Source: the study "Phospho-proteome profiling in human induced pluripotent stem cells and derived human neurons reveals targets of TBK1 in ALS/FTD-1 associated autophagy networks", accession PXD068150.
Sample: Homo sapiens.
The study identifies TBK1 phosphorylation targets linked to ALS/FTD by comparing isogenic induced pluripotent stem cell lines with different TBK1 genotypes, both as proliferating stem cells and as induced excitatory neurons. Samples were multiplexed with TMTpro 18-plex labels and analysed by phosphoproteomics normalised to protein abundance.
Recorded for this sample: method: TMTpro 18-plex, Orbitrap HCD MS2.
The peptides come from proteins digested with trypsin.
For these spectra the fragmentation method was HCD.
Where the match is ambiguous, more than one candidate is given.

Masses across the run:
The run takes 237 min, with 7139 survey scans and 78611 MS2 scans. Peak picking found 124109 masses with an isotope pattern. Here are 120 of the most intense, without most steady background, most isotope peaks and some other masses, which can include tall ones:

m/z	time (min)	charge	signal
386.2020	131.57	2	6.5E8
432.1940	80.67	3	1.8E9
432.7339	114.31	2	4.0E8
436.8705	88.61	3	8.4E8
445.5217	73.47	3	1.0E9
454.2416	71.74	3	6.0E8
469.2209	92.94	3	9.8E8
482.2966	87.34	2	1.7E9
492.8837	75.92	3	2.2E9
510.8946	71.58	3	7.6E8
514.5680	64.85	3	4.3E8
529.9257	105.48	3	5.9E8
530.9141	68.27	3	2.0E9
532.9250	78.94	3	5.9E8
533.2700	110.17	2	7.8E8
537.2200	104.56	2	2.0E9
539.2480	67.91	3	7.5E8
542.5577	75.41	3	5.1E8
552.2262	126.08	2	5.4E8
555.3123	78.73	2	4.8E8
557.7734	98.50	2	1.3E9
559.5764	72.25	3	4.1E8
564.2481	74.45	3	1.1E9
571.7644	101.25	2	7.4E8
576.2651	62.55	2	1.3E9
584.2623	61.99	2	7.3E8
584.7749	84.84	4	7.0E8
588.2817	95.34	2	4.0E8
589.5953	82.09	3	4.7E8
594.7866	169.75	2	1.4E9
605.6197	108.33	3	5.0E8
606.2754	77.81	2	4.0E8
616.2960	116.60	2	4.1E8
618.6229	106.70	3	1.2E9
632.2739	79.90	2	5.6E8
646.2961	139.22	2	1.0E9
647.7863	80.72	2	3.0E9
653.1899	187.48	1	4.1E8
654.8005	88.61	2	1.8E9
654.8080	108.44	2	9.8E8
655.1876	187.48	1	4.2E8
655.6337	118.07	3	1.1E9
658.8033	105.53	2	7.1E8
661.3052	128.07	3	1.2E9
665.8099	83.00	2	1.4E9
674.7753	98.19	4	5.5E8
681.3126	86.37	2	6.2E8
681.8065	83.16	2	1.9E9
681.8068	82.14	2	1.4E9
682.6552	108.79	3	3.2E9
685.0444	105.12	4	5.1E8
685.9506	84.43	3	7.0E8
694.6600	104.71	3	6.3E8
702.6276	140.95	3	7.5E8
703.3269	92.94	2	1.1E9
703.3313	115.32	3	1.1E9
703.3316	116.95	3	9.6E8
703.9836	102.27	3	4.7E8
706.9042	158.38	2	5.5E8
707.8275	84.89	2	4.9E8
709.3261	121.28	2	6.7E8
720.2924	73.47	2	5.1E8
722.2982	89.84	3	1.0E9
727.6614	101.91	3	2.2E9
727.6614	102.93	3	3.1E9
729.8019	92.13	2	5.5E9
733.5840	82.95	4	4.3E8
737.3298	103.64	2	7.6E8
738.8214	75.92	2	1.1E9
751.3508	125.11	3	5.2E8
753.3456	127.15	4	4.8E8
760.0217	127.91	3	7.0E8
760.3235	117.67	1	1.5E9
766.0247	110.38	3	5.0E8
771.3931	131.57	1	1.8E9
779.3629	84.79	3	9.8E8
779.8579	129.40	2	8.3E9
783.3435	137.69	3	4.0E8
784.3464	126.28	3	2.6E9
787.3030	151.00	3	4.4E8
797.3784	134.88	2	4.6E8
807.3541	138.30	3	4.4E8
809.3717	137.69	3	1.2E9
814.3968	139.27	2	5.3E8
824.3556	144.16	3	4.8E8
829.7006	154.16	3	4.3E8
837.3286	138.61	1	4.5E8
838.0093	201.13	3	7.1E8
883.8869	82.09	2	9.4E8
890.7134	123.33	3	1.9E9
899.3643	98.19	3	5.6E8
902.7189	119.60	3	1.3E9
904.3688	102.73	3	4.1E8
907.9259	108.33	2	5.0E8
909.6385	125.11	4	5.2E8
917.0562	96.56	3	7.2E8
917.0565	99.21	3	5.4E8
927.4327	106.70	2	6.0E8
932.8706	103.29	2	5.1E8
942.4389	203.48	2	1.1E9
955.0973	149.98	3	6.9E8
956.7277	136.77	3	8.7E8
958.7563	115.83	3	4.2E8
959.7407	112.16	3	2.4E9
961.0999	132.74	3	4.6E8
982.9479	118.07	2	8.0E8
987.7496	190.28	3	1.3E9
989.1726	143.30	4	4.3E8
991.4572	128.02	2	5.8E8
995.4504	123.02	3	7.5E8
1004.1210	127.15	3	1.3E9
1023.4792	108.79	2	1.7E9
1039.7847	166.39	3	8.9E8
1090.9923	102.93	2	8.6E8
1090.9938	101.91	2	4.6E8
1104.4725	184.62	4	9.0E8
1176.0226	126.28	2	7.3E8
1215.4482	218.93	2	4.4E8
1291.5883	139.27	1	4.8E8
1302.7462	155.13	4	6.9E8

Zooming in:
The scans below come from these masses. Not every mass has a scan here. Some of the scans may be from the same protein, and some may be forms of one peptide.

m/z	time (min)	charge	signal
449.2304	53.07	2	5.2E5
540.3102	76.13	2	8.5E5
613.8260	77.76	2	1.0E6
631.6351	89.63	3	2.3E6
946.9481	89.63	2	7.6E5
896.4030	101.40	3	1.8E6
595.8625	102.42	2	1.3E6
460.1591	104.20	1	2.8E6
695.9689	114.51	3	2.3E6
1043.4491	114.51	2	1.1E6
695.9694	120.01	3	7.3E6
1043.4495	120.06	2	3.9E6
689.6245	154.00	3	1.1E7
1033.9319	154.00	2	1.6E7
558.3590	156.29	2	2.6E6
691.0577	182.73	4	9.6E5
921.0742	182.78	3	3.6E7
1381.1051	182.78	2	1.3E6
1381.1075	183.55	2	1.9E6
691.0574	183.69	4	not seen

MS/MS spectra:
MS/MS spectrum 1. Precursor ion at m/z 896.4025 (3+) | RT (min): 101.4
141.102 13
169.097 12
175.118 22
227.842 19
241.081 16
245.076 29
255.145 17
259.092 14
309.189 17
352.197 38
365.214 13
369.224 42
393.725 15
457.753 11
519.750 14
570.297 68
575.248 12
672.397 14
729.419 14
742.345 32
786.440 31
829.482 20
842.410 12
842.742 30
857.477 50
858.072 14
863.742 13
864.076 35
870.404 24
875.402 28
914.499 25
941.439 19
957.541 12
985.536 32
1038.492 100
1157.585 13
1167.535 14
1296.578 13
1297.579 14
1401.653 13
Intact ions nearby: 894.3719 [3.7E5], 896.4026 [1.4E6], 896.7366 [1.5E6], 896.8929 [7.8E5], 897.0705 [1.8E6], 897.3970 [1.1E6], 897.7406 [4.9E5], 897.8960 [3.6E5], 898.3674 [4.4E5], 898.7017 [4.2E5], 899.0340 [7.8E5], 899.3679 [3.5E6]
Labelled peaks: y1 +R = 175.118, y3 +PP = 369.224, y5 +SN = 570.297, y7 +GD = 742.345, y8 +Q = 870.404, y9 +A = 941.439, y10 +P = 1038.492, y10^2 = 519.750, y11 +E = 1167.535, y12 +E = 1296.578, b7^2 = 575.248, y2-NH3 = 255.145, y3-NH3 = 352.197, b3-H3PO4^2 = 309.189, precursor-H3PO4^3 = 863.742, int(PA-CO) = 141.102, int(PA) = 169.097, int(EE-H2O) = 241.081, int(EE) = 259.092, precursor-H3PO4^3 M+1 = 864.076, y12 M+1 = 1297.579
What it could be:
* [TMTpro]-RSS[Phospho]TM[Oxidation]GELEEEPAQGDSNPPR (0.55)
* [TMTpro]-RS[Phospho]STM[Oxidation]GELEEEPAQGDSNPPR (0.35)
* [TMTpro]-RSST[Phospho]M[Oxidation]GELEEEPAQGDSNPPR (0.05)
The doubt is over which residue is modified.
Protein: Pecanex-like protein 3 (PCNX3, Q9H6A9)

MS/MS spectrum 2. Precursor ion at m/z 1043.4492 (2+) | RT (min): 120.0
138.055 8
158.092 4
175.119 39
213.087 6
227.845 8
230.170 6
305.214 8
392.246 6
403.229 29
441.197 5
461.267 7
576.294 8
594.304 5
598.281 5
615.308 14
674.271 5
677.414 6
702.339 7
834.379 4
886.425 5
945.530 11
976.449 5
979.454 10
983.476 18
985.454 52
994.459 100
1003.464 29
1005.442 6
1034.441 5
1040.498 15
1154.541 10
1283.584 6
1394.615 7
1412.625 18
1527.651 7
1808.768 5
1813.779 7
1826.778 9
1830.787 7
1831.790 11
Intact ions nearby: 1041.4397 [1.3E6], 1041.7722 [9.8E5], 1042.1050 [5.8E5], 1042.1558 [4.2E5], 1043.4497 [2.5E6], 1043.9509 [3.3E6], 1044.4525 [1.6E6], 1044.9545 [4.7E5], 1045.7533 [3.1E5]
Labelled peaks: y1 +R = 175.119, y3 +LD = 403.229, y5 +PD = 615.308, y6 +S = 702.339, y8 +PS = 886.425, y9 +P = 983.476, y10 +G = 1040.498, y11 +N = 1154.541, y12 +E = 1283.584, y13 +E = 1412.625, y14 +D = 1527.651, b1 +[TMTpro]-S = 392.246, b3 +S[Phospho]D = 674.271, y1-NH3 = 158.092, y5-NH3 = 598.281, y13-H2O = 1394.615, b2-H3PO4 = 461.267, b3-H3PO4 = 576.294, b5-H3PO4 = 834.379, b7-H3PO4 = 1005.442, precursor-H3PO4^2 = 994.459, precursor-H2O^2 = 1034.441, int(PD) = 213.087, int(PDLD) = 441.197, intact tag = 305.214
What it could be:
* [TMTpro]-SS[Phospho]DEENGPPSSPDLDR (0.95)
Protein: Proline-rich AKT1 substrate 1 (AKT1S1, Q96B36)

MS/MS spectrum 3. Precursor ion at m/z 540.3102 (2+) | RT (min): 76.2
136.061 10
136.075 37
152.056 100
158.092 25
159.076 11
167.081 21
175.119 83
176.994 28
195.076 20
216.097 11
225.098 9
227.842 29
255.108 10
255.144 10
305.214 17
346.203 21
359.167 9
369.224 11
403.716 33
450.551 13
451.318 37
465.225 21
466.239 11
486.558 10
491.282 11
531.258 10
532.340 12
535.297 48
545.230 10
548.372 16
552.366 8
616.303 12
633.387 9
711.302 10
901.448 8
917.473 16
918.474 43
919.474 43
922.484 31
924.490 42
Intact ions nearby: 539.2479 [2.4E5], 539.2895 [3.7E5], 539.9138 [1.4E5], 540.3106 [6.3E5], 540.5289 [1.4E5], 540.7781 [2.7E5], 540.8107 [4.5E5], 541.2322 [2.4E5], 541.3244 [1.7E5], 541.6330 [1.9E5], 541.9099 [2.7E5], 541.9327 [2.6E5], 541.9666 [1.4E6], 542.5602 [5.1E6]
Labelled peaks: y1 +R = 175.119, b2 +[TMTpro]-IN = 532.340, b3 +T = 633.387, y1-NH3 = 158.092, y3-NH3 = 359.167, y5-NH3 = 531.258, intact tag = 305.214
What it could be:
* [TMTpro]-INTANSR (0.90)
Protein: Integrator complex subunit 13 (INTS13, Q9NVM9)

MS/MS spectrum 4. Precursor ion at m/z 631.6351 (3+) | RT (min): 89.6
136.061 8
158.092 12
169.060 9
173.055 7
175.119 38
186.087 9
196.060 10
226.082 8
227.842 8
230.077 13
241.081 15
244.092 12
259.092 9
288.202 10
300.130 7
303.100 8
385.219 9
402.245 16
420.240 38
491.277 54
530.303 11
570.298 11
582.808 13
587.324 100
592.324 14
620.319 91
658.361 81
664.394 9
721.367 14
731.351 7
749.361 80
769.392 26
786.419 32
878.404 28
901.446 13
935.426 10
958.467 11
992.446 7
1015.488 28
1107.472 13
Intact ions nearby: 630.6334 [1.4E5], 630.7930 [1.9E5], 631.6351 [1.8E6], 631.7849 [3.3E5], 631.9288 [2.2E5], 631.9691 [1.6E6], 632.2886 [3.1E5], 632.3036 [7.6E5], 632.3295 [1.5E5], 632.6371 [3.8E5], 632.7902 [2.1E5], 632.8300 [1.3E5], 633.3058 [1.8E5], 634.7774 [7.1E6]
Labelled peaks: y1 +R = 175.119, y2 +I = 288.202, y3 +N = 402.245, y4 +Q = 530.303, y5 +G = 587.324, y6 +A = 658.361, y7 +Q = 786.419, y8 +D = 901.446, y9 +G = 958.467, y10 +G = 1015.488, b1 +[TMTpro]-D = 420.240, b2 +A = 491.277, b3 +E = 620.319, b4 +E = 749.361, b5 +E = 878.404, b6 +G = 935.426, b7 +G = 992.446, b8 +D = 1107.472, y1-NH3 = 158.092, y3-NH3 = 385.219, y5-NH3 = 570.298, y7-NH3 = 769.392, b4-H2O = 731.351, a3 = 592.324, a4 = 721.367, int(GD) = 173.055, int(GQ) = 186.087, int(GGD) = 230.077, int(EE-H2O) = 241.081, int(DQ) = 244.092, int(EE) = 259.092, int(GQN) = 300.130
What it could be:
* [TMTpro]-DAEEEGGDQAGQNIR (0.99)
Protein: Pre-mRNA-splicing factor ATP-dependent RNA helicase PRP16 (DHX38, Q92620)

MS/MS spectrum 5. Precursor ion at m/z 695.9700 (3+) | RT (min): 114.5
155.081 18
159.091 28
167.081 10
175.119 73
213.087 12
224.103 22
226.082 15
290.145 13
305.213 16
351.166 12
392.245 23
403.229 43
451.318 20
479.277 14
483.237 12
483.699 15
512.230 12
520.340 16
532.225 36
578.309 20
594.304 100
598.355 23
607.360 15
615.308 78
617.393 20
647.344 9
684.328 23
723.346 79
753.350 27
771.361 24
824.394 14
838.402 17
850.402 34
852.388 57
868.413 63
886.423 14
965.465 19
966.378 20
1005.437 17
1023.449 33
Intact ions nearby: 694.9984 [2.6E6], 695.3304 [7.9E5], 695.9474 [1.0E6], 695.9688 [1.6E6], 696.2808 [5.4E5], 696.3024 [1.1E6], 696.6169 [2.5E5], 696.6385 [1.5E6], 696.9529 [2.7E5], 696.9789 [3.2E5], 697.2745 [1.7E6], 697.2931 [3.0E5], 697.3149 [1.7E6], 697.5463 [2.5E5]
Same neutral mass as scan 2, in a different charge state, but 5 min earlier. A modification may sit on another residue here, which would move the fragments between the two sites. Recurring here: scan 2's b1, y1, y3 and y5.
Labelled peaks: y1 +R = 175.119, y2 +D = 290.145, y3 +L = 403.229, y5 +PD = 615.308, y8^2 +PSS[Phospho] = 483.699, y9^2 +P = 532.225, b1 +[TMTpro]-S = 392.245, b2 +S = 479.277, b3 +D = 594.304, b4 +E = 723.346, b5 +E = 852.388, b7 +NG = 1023.449, y6-H3PO4 = 684.328, y7-H3PO4 = 771.361, y8-H3PO4 = 868.413, y9-H3PO4 = 965.465, y9-H3PO4^2 = 483.237, b7-H2O = 1005.437, a5 = 824.394, int(GP) = 155.081, int(PD) = 213.087, intact tag = 305.213
What it could be:
* [TMTpro]-SSDEENGPPSS[Phospho]PDLDR (0.98)
Protein: Proline-rich AKT1 substrate 1 (AKT1S1, Q96B36)

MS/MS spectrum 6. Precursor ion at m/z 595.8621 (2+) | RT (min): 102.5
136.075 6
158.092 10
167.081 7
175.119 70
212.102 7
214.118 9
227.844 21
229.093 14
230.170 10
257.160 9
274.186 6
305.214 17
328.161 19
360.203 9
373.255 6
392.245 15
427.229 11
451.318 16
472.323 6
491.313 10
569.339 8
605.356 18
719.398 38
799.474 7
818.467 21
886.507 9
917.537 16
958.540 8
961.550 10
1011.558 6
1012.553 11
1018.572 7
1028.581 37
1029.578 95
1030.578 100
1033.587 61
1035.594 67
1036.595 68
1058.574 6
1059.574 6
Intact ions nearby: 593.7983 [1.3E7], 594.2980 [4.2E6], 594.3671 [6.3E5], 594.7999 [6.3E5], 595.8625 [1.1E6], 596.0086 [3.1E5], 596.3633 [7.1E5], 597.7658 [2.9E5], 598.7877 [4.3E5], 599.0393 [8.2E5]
Labelled peaks: y1 +R = 175.119, y2 +V = 274.186, y3 +V = 373.255, y4 +V = 472.323, y7 +VNN = 799.474, b1 +[TMTpro]-S = 392.245, b2 +V = 491.313, b3 +N = 605.356, b4 +N = 719.398, b5 +V = 818.467, b6 +V = 917.537, y1-NH3 = 158.092, y2-NH3 = 257.160, y5-NH3 = 569.339, int(VNN) = 328.161, int(VNNV) = 427.229, intact tag = 305.214
What it could be:
* [TMTpro]-SVNNVVVR (0.99)
Protein: Attractin (ATRN, O75882)

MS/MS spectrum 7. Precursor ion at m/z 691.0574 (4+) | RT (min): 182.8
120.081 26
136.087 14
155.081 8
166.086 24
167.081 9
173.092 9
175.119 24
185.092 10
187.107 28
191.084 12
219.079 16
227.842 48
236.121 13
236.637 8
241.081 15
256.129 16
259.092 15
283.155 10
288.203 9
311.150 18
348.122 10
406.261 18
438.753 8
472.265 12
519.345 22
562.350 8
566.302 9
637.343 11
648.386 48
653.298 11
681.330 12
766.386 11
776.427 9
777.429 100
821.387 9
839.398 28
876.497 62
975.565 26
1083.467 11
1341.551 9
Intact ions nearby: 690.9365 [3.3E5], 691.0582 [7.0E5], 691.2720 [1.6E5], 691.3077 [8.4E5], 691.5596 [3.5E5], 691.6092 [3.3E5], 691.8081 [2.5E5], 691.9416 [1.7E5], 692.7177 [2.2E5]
Labelled peaks: y2 +PA = 187.107, b1 +[TMTpro]-T = 406.261, b2 +L = 519.345, b3 +E = 648.386, b4 +E = 777.429, b5 +V = 876.497, b6 +V = 975.565, y3-H3PO4 = 256.129, y6-H3PO4 = 566.302, y7-H3PO4 = 681.330, y9-H3PO4 = 839.398, y11-H3PO4 = 1083.467, y13-H3PO4 = 1341.551, int(PG) = 155.081, int(M[Oxidation]A-CO) = 191.084, int(M[Oxidation]A) = 219.079, int(EE-H2O) = 241.081, int(EE) = 259.092, int(M[Oxidation]AE) = 348.122
What it could be:
* [TMTpro]-TLEEVVM[Oxidation]AEEEDEGTDRPGS[Phospho]PA (0.99)
Protein: SAC3 domain-containing protein 1 (SAC3D1, A6NKF1)

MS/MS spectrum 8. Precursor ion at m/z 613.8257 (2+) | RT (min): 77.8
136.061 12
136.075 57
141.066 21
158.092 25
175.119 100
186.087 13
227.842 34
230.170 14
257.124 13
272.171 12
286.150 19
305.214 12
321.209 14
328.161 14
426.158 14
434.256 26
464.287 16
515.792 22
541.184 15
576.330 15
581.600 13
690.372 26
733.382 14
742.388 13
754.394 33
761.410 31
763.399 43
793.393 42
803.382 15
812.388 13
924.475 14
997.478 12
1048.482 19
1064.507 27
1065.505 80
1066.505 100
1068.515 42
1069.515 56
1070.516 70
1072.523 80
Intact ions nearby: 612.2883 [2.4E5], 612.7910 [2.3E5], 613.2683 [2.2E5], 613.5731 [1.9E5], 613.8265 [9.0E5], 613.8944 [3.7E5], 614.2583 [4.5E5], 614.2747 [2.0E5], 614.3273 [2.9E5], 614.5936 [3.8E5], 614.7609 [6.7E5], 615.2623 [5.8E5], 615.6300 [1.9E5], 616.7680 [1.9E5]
Labelled peaks: y1 +R = 175.119, y7 = 793.393, b1 +[TMTpro]-E = 434.256, b3 +AA = 576.330, b4 +N = 690.372, b5 +A = 761.410, b6 +Y = 924.475, y1-NH3 = 158.092, y2-NH3 = 286.150, int(AAN) = 257.124, int(AANA) = 328.161, imm. Y = 136.075, intact tag = 305.214
What it could be:
* [TMTpro]-EAANAYQR (0.99)
Protein: Superkiller complex protein 3 (SKIC3, Q6PGP7)

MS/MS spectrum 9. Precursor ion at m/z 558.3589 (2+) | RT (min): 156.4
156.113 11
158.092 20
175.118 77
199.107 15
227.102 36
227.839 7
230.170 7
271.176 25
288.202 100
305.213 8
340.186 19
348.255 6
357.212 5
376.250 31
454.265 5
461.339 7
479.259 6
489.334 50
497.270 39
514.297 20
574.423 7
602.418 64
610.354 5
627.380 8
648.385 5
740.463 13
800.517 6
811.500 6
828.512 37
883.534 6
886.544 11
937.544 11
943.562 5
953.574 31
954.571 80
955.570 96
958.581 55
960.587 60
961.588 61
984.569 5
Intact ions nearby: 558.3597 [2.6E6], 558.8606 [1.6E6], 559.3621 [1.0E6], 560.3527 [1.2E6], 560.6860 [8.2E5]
Labelled peaks: y1 +R = 175.118, y2 +L = 288.202, y4 +PE = 514.297, y5 +L = 627.380, y6 +L = 740.463, b1 +[TMTpro]-A = 376.250, b2 +L = 489.334, b3 +L = 602.418, b5 +PE = 828.512, y1-NH3 = 158.092, y2-NH3 = 271.176, y4-NH3 = 497.270, y5-NH3 = 610.354, a1 = 348.255, a2 = 461.339, a3 = 574.423, a5 = 800.517, int(PE-CO) = 199.107, int(PE) = 227.102, int(LPE) = 340.186, intact tag = 305.213
What it could be:
* [TMTpro]-ALLPELR (0.50)
* [TMTpro]-AIIPELR (0.50)
The sequence fits with Ile and with Leu.
Protein: DnaJ homolog subfamily C member 10 (DNAJC10, Q8IXB1) (or a close relative)

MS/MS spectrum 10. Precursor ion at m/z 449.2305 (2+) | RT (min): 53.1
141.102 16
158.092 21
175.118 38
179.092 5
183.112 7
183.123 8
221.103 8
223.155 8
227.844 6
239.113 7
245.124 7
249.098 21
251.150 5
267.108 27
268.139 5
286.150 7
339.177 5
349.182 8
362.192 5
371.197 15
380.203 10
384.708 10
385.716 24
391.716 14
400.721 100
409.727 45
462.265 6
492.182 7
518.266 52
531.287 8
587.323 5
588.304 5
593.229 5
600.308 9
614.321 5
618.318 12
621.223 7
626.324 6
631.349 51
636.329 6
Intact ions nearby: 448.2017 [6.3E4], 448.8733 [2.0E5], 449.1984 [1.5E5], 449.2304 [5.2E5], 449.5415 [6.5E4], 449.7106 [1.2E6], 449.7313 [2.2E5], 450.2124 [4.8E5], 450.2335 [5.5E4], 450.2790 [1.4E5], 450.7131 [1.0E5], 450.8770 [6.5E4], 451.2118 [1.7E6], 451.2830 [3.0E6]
Labelled peaks: y1 +R = 175.118, y4 +SQQ = 518.266, y5 +L = 631.349, y6^2 +H = 384.708, b2 +[Acetyl]-SH = 267.108, y1-NH3 = 158.092, y2-NH3 = 286.150, y5-NH3 = 614.321, b2-H2O = 249.098, a2 = 239.113
What it could be:
* [Acetyl]-SHLSQQR (0.99)
Protein: Zinc finger protein OZF (ZNF146, Q15072)

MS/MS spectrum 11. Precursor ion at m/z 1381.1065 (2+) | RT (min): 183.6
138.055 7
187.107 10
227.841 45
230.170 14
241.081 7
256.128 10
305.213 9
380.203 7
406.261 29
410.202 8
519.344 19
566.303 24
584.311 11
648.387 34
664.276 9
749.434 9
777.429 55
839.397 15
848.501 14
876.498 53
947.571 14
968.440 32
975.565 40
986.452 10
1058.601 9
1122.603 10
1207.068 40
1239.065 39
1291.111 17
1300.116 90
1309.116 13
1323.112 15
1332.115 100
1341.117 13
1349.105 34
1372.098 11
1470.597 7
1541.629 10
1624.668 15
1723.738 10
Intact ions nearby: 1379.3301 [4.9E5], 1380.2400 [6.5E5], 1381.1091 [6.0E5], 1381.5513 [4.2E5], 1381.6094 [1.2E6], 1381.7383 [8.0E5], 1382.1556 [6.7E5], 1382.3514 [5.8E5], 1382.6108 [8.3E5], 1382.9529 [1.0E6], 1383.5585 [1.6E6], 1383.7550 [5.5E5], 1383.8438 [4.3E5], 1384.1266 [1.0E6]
Same neutral mass as scan 7, at another charge. Shared peaks include that scan's b1, b2, b3, b4, b5, b6 and y2.
Labelled peaks: y2 +PA = 187.107, y6 = 664.276, b1 +[TMTpro]-T = 406.261, b2 +L = 519.344, b3 +E = 648.387, b4 +E = 777.429, b5 +V = 876.498, b6 +V = 975.565, b7 +M[Oxidation] = 1122.603, y3-H3PO4 = 256.128, y5-H3PO4 = 410.202, y6-H3PO4 = 566.303, y9-H3PO4 = 839.397, y10-H3PO4 = 968.440, y14-H3PO4 = 1470.597, y15-H3PO4 = 1541.629, b7-CH4SO = 1058.601, b20-H3PO4^2 = 1239.065, a4 = 749.434, a5 = 848.501, a6 = 947.571, precursor-H3PO4^2 = 1332.115, precursor-CH4SO^2 = 1349.105, precursor-H2O^2 = 1372.098, intact tag = 305.213
What it could be:
* [TMTpro]-TLEEVVM[Oxidation]AEEEDEGTDRPGS[Phospho]PA (0.98)
Protein: SAC3 domain-containing protein 1 (SAC3D1, A6NKF1)

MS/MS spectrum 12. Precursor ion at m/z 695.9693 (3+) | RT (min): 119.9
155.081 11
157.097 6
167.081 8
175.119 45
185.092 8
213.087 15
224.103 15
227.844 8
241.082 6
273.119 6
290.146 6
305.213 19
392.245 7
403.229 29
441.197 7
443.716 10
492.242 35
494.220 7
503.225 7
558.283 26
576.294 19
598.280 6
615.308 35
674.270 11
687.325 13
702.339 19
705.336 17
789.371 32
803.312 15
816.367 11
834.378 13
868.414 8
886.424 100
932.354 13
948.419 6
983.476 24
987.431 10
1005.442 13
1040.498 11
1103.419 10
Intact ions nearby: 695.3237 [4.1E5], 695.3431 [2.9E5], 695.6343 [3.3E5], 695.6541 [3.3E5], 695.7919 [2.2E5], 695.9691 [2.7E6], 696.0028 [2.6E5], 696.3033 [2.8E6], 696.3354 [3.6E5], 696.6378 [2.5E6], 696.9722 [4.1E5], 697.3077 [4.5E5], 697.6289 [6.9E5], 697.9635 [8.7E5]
The same precursor as scan 5, but 5 min later. A modification may sit on another residue here, which would move the fragments between the two sites. Recurring here: scan 5's b1, y1, y2, y3 and y5.
Labelled peaks: y1 +R = 175.119, y2 +D = 290.146, y3 +L = 403.229, y5 +PD = 615.308, y6 +S = 702.339, y7 +S = 789.371, y8 +P = 886.424, y8^2 = 443.716, y9 +P = 983.476, y9^2 = 492.242, y10 +G = 1040.498, b1 +[TMTpro]-S = 392.245, b3 +S[Phospho]D = 674.270, b4 +E = 803.312, b5 +E = 932.354, b7 +NG = 1103.419, y2-NH3 = 273.119, y5-NH3 = 598.280, y8-H2O = 868.414, b3-H3PO4 = 576.294, b4-H3PO4 = 705.336, b5-H3PO4 = 834.378, b6-H3PO4 = 948.419, b7-H3PO4 = 1005.442, int(GP) = 155.081, int(PS-CO) = 157.097, int(PS-H2O) = 167.081, int(PS) = 185.092, int(PD) = 213.087, int(PDLD) = 441.197, intact tag = 305.213
What it could be:
* [TMTpro]-SS[Phospho]DEENGPPSSPDLDR (0.95)
Protein: Proline-rich AKT1 substrate 1 (AKT1S1, Q96B36)

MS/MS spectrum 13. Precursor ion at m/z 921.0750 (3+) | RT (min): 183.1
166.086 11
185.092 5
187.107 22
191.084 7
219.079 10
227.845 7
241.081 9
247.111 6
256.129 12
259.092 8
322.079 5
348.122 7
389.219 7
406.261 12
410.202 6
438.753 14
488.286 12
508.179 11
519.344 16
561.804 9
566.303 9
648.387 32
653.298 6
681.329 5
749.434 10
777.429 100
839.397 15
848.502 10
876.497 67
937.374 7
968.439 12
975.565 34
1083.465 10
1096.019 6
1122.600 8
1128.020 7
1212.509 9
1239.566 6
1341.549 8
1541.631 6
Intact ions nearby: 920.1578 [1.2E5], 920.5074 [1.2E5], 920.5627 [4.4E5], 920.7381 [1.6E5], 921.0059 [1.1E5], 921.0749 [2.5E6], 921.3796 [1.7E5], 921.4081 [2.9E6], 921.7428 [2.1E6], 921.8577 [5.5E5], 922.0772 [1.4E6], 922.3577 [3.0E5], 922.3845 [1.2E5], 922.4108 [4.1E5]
Same neutral mass as scan 7, in a different charge state and at about the same time. The peaks in common include scan 7's b1, b2, b3, b4, b5, b6 and y2.
Labelled peaks: y2 +PA = 187.107, y5 +PGS[Phospho] = 508.179, y9 = 937.374, b1 +[TMTpro]-T = 406.261, b2 +L = 519.344, b3 +E = 648.387, b4 +E = 777.429, b5 +V = 876.497, b6 +V = 975.565, b7 +M[Oxidation] = 1122.600, y3-H3PO4 = 256.129, y5-H3PO4 = 410.202, y6-H3PO4 = 566.303, y7-H3PO4 = 681.329, y9-H3PO4 = 839.397, y10-H3PO4 = 968.439, y11-H3PO4 = 1083.465, y12-H3PO4 = 1212.509, y13-H3PO4 = 1341.549, y15-H3PO4 = 1541.631, a4 = 749.434, a5 = 848.502, int(M[Oxidation]A-CO) = 191.084, int(M[Oxidation]A) = 219.079, int(EE-H2O) = 241.081, int(VM[Oxidation]) = 247.111, int(EE) = 259.092, int(PGS[Phospho]) = 322.079, int(M[Oxidation]AE) = 348.122
What it could be:
* [TMTpro]-TLEEVVM[Oxidation]AEEEDEGTDRPGS[Phospho]PA (0.99)
Protein: SAC3 domain-containing protein 1 (SAC3D1, A6NKF1)

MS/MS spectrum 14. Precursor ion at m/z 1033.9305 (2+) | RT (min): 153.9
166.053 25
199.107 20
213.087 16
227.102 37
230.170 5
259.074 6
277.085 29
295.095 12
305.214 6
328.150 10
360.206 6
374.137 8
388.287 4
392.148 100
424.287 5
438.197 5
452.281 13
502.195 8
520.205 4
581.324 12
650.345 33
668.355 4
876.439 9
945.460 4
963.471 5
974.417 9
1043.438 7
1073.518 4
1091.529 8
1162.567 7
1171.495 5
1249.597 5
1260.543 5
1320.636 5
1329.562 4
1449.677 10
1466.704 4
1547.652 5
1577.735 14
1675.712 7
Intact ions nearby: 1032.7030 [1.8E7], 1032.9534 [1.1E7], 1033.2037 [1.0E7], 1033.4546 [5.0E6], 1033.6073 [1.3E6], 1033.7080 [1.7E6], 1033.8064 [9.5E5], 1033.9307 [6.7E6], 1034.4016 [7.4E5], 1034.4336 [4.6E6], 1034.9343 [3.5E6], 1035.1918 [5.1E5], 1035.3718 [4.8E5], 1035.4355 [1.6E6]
Labelled peaks: y1 +M[Oxidation] = 166.053, y2 +E = 295.095, y3 +P = 392.148, y4 +Q = 520.205, b1 +[TMTpro]-F = 452.281, b2 +E = 581.324, b5 +S[Phospho]PE = 974.417, b8 +SQA = 1260.543, b11 +SAE = 1547.652, b12 +Q = 1675.712, y2-H2O = 277.085, y3-CH4SO = 328.150, y3-H2O = 374.137, y4-H2O = 502.195, b3-H3PO4 = 650.345, b5-H3PO4 = 876.439, b6-H3PO4 = 963.471, b6-H2O = 1043.438, b7-H3PO4 = 1091.529, b7-H2O = 1171.495, b8-H3PO4 = 1162.567, b9-H3PO4 = 1249.597, b9-H2O = 1329.562, b10-H3PO4 = 1320.636, b11-H3PO4 = 1449.677, b12-H3PO4 = 1577.735, a1 = 424.287, int(PE-CO) = 199.107, int(PE) = 227.102, intact tag = 305.214
What it could be:
* [TMTpro]-FES[Phospho]PESQASAEQPEM[Oxidation] (0.99)
Protein: Vacuolar protein sorting-associated protein 26A (VPS26A, O75436)

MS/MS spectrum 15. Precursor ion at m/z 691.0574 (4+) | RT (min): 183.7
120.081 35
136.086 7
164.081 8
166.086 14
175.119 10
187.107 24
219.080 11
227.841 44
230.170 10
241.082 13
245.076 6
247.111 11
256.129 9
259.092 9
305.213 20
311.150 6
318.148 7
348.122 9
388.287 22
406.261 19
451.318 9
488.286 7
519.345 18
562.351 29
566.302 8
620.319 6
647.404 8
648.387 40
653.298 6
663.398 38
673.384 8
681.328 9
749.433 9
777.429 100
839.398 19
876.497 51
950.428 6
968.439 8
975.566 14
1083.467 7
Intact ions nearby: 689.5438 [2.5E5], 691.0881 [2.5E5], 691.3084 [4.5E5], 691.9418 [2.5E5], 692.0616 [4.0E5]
Same precursor as scan 7. Recurring here: scan 7's b1, b2, b3, b4, b5, b6 and y2.
Labelled peaks: y2 +PA = 187.107, b1 +[TMTpro]-T = 406.261, b2 +L = 519.345, b3 +E = 648.387, b4 +E = 777.429, b5 +V = 876.497, b6 +V = 975.566, y3-H3PO4 = 256.129, y6-H3PO4 = 566.302, y7-H3PO4 = 681.328, y9-H3PO4 = 839.398, y10-H3PO4 = 968.439, y11-H3PO4 = 1083.467, a4 = 749.433, int(M[Oxidation]A) = 219.080, int(EE-H2O) = 241.082, int(ED) = 245.076, int(VM[Oxidation]) = 247.111, int(EE) = 259.092, int(VM[Oxidation]A) = 318.148, int(M[Oxidation]AE) = 348.122, intact tag = 305.213
What it could be:
* [TMTpro]-TLEEVVM[Oxidation]AEEEDEGTDRPGS[Phospho]PA (0.99)
Protein: SAC3 domain-containing protein 1 (SAC3D1, A6NKF1)

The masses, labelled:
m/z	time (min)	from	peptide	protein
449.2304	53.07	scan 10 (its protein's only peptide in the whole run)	[Acetyl]-SHLSQQR	ZNF146 (rests on one peptide)
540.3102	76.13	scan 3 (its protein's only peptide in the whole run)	[TMTpro]-INTANSR	INTS13 (rests on one peptide)
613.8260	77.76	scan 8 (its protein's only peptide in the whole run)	[TMTpro]-EAANAYQR	SKIC3 (rests on one peptide)
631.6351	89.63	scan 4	[TMTpro]-DAEEEGGDQAGQNIR	DHX38
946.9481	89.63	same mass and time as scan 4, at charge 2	[TMTpro]-DAEEEGGDQAGQNIR	DHX38
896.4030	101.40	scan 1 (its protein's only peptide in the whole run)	[TMTpro]-RSS[Phospho]TM[Oxidation]GELEEEPAQGDSNPPR (site uncertain)	PCNX3 (rests on one peptide)
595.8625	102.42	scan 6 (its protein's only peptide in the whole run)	[TMTpro]-SVNNVVVR	ATRN (rests on one peptide)
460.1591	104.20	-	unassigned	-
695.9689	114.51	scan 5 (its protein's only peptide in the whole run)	[TMTpro]-SSDEENGPPSS[Phospho]PDLDR	AKT1S1 (rests on one peptide)
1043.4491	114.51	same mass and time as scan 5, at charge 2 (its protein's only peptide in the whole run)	[TMTpro]-SSDEENGPPSS[Phospho]PDLDR	AKT1S1 (rests on one peptide)
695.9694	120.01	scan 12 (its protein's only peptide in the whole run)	[TMTpro]-SS[Phospho]DEENGPPSSPDLDR	AKT1S1 (rests on one peptide)
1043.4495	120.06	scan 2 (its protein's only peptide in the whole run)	[TMTpro]-SS[Phospho]DEENGPPSSPDLDR	AKT1S1 (rests on one peptide)
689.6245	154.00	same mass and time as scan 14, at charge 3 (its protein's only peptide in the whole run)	[TMTpro]-FES[Phospho]PESQASAEQPEM[Oxidation]	VPS26A (rests on one peptide)
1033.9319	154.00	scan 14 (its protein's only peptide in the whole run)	[TMTpro]-FES[Phospho]PESQASAEQPEM[Oxidation]	VPS26A (rests on one peptide)
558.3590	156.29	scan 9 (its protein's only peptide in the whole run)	[TMTpro]-ALLPELR (I or L uncertain)	DNAJC10 (or a close relative) (rests on one peptide)
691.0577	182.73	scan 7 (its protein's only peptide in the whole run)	[TMTpro]-TLEEVVM[Oxidation]AEEEDEGTDRPGS[Phospho]PA	SAC3D1 (rests on one peptide)
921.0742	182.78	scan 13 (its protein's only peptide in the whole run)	[TMTpro]-TLEEVVM[Oxidation]AEEEDEGTDRPGS[Phospho]PA	SAC3D1 (rests on one peptide)
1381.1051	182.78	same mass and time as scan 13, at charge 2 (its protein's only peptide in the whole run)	[TMTpro]-TLEEVVM[Oxidation]AEEEDEGTDRPGS[Phospho]PA	SAC3D1 (rests on one peptide)
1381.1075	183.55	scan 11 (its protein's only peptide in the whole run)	[TMTpro]-TLEEVVM[Oxidation]AEEEDEGTDRPGS[Phospho]PA	SAC3D1 (rests on one peptide)
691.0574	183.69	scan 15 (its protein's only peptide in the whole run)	[TMTpro]-TLEEVVM[Oxidation]AEEEDEGTDRPGS[Phospho]PA	SAC3D1 (rests on one peptide)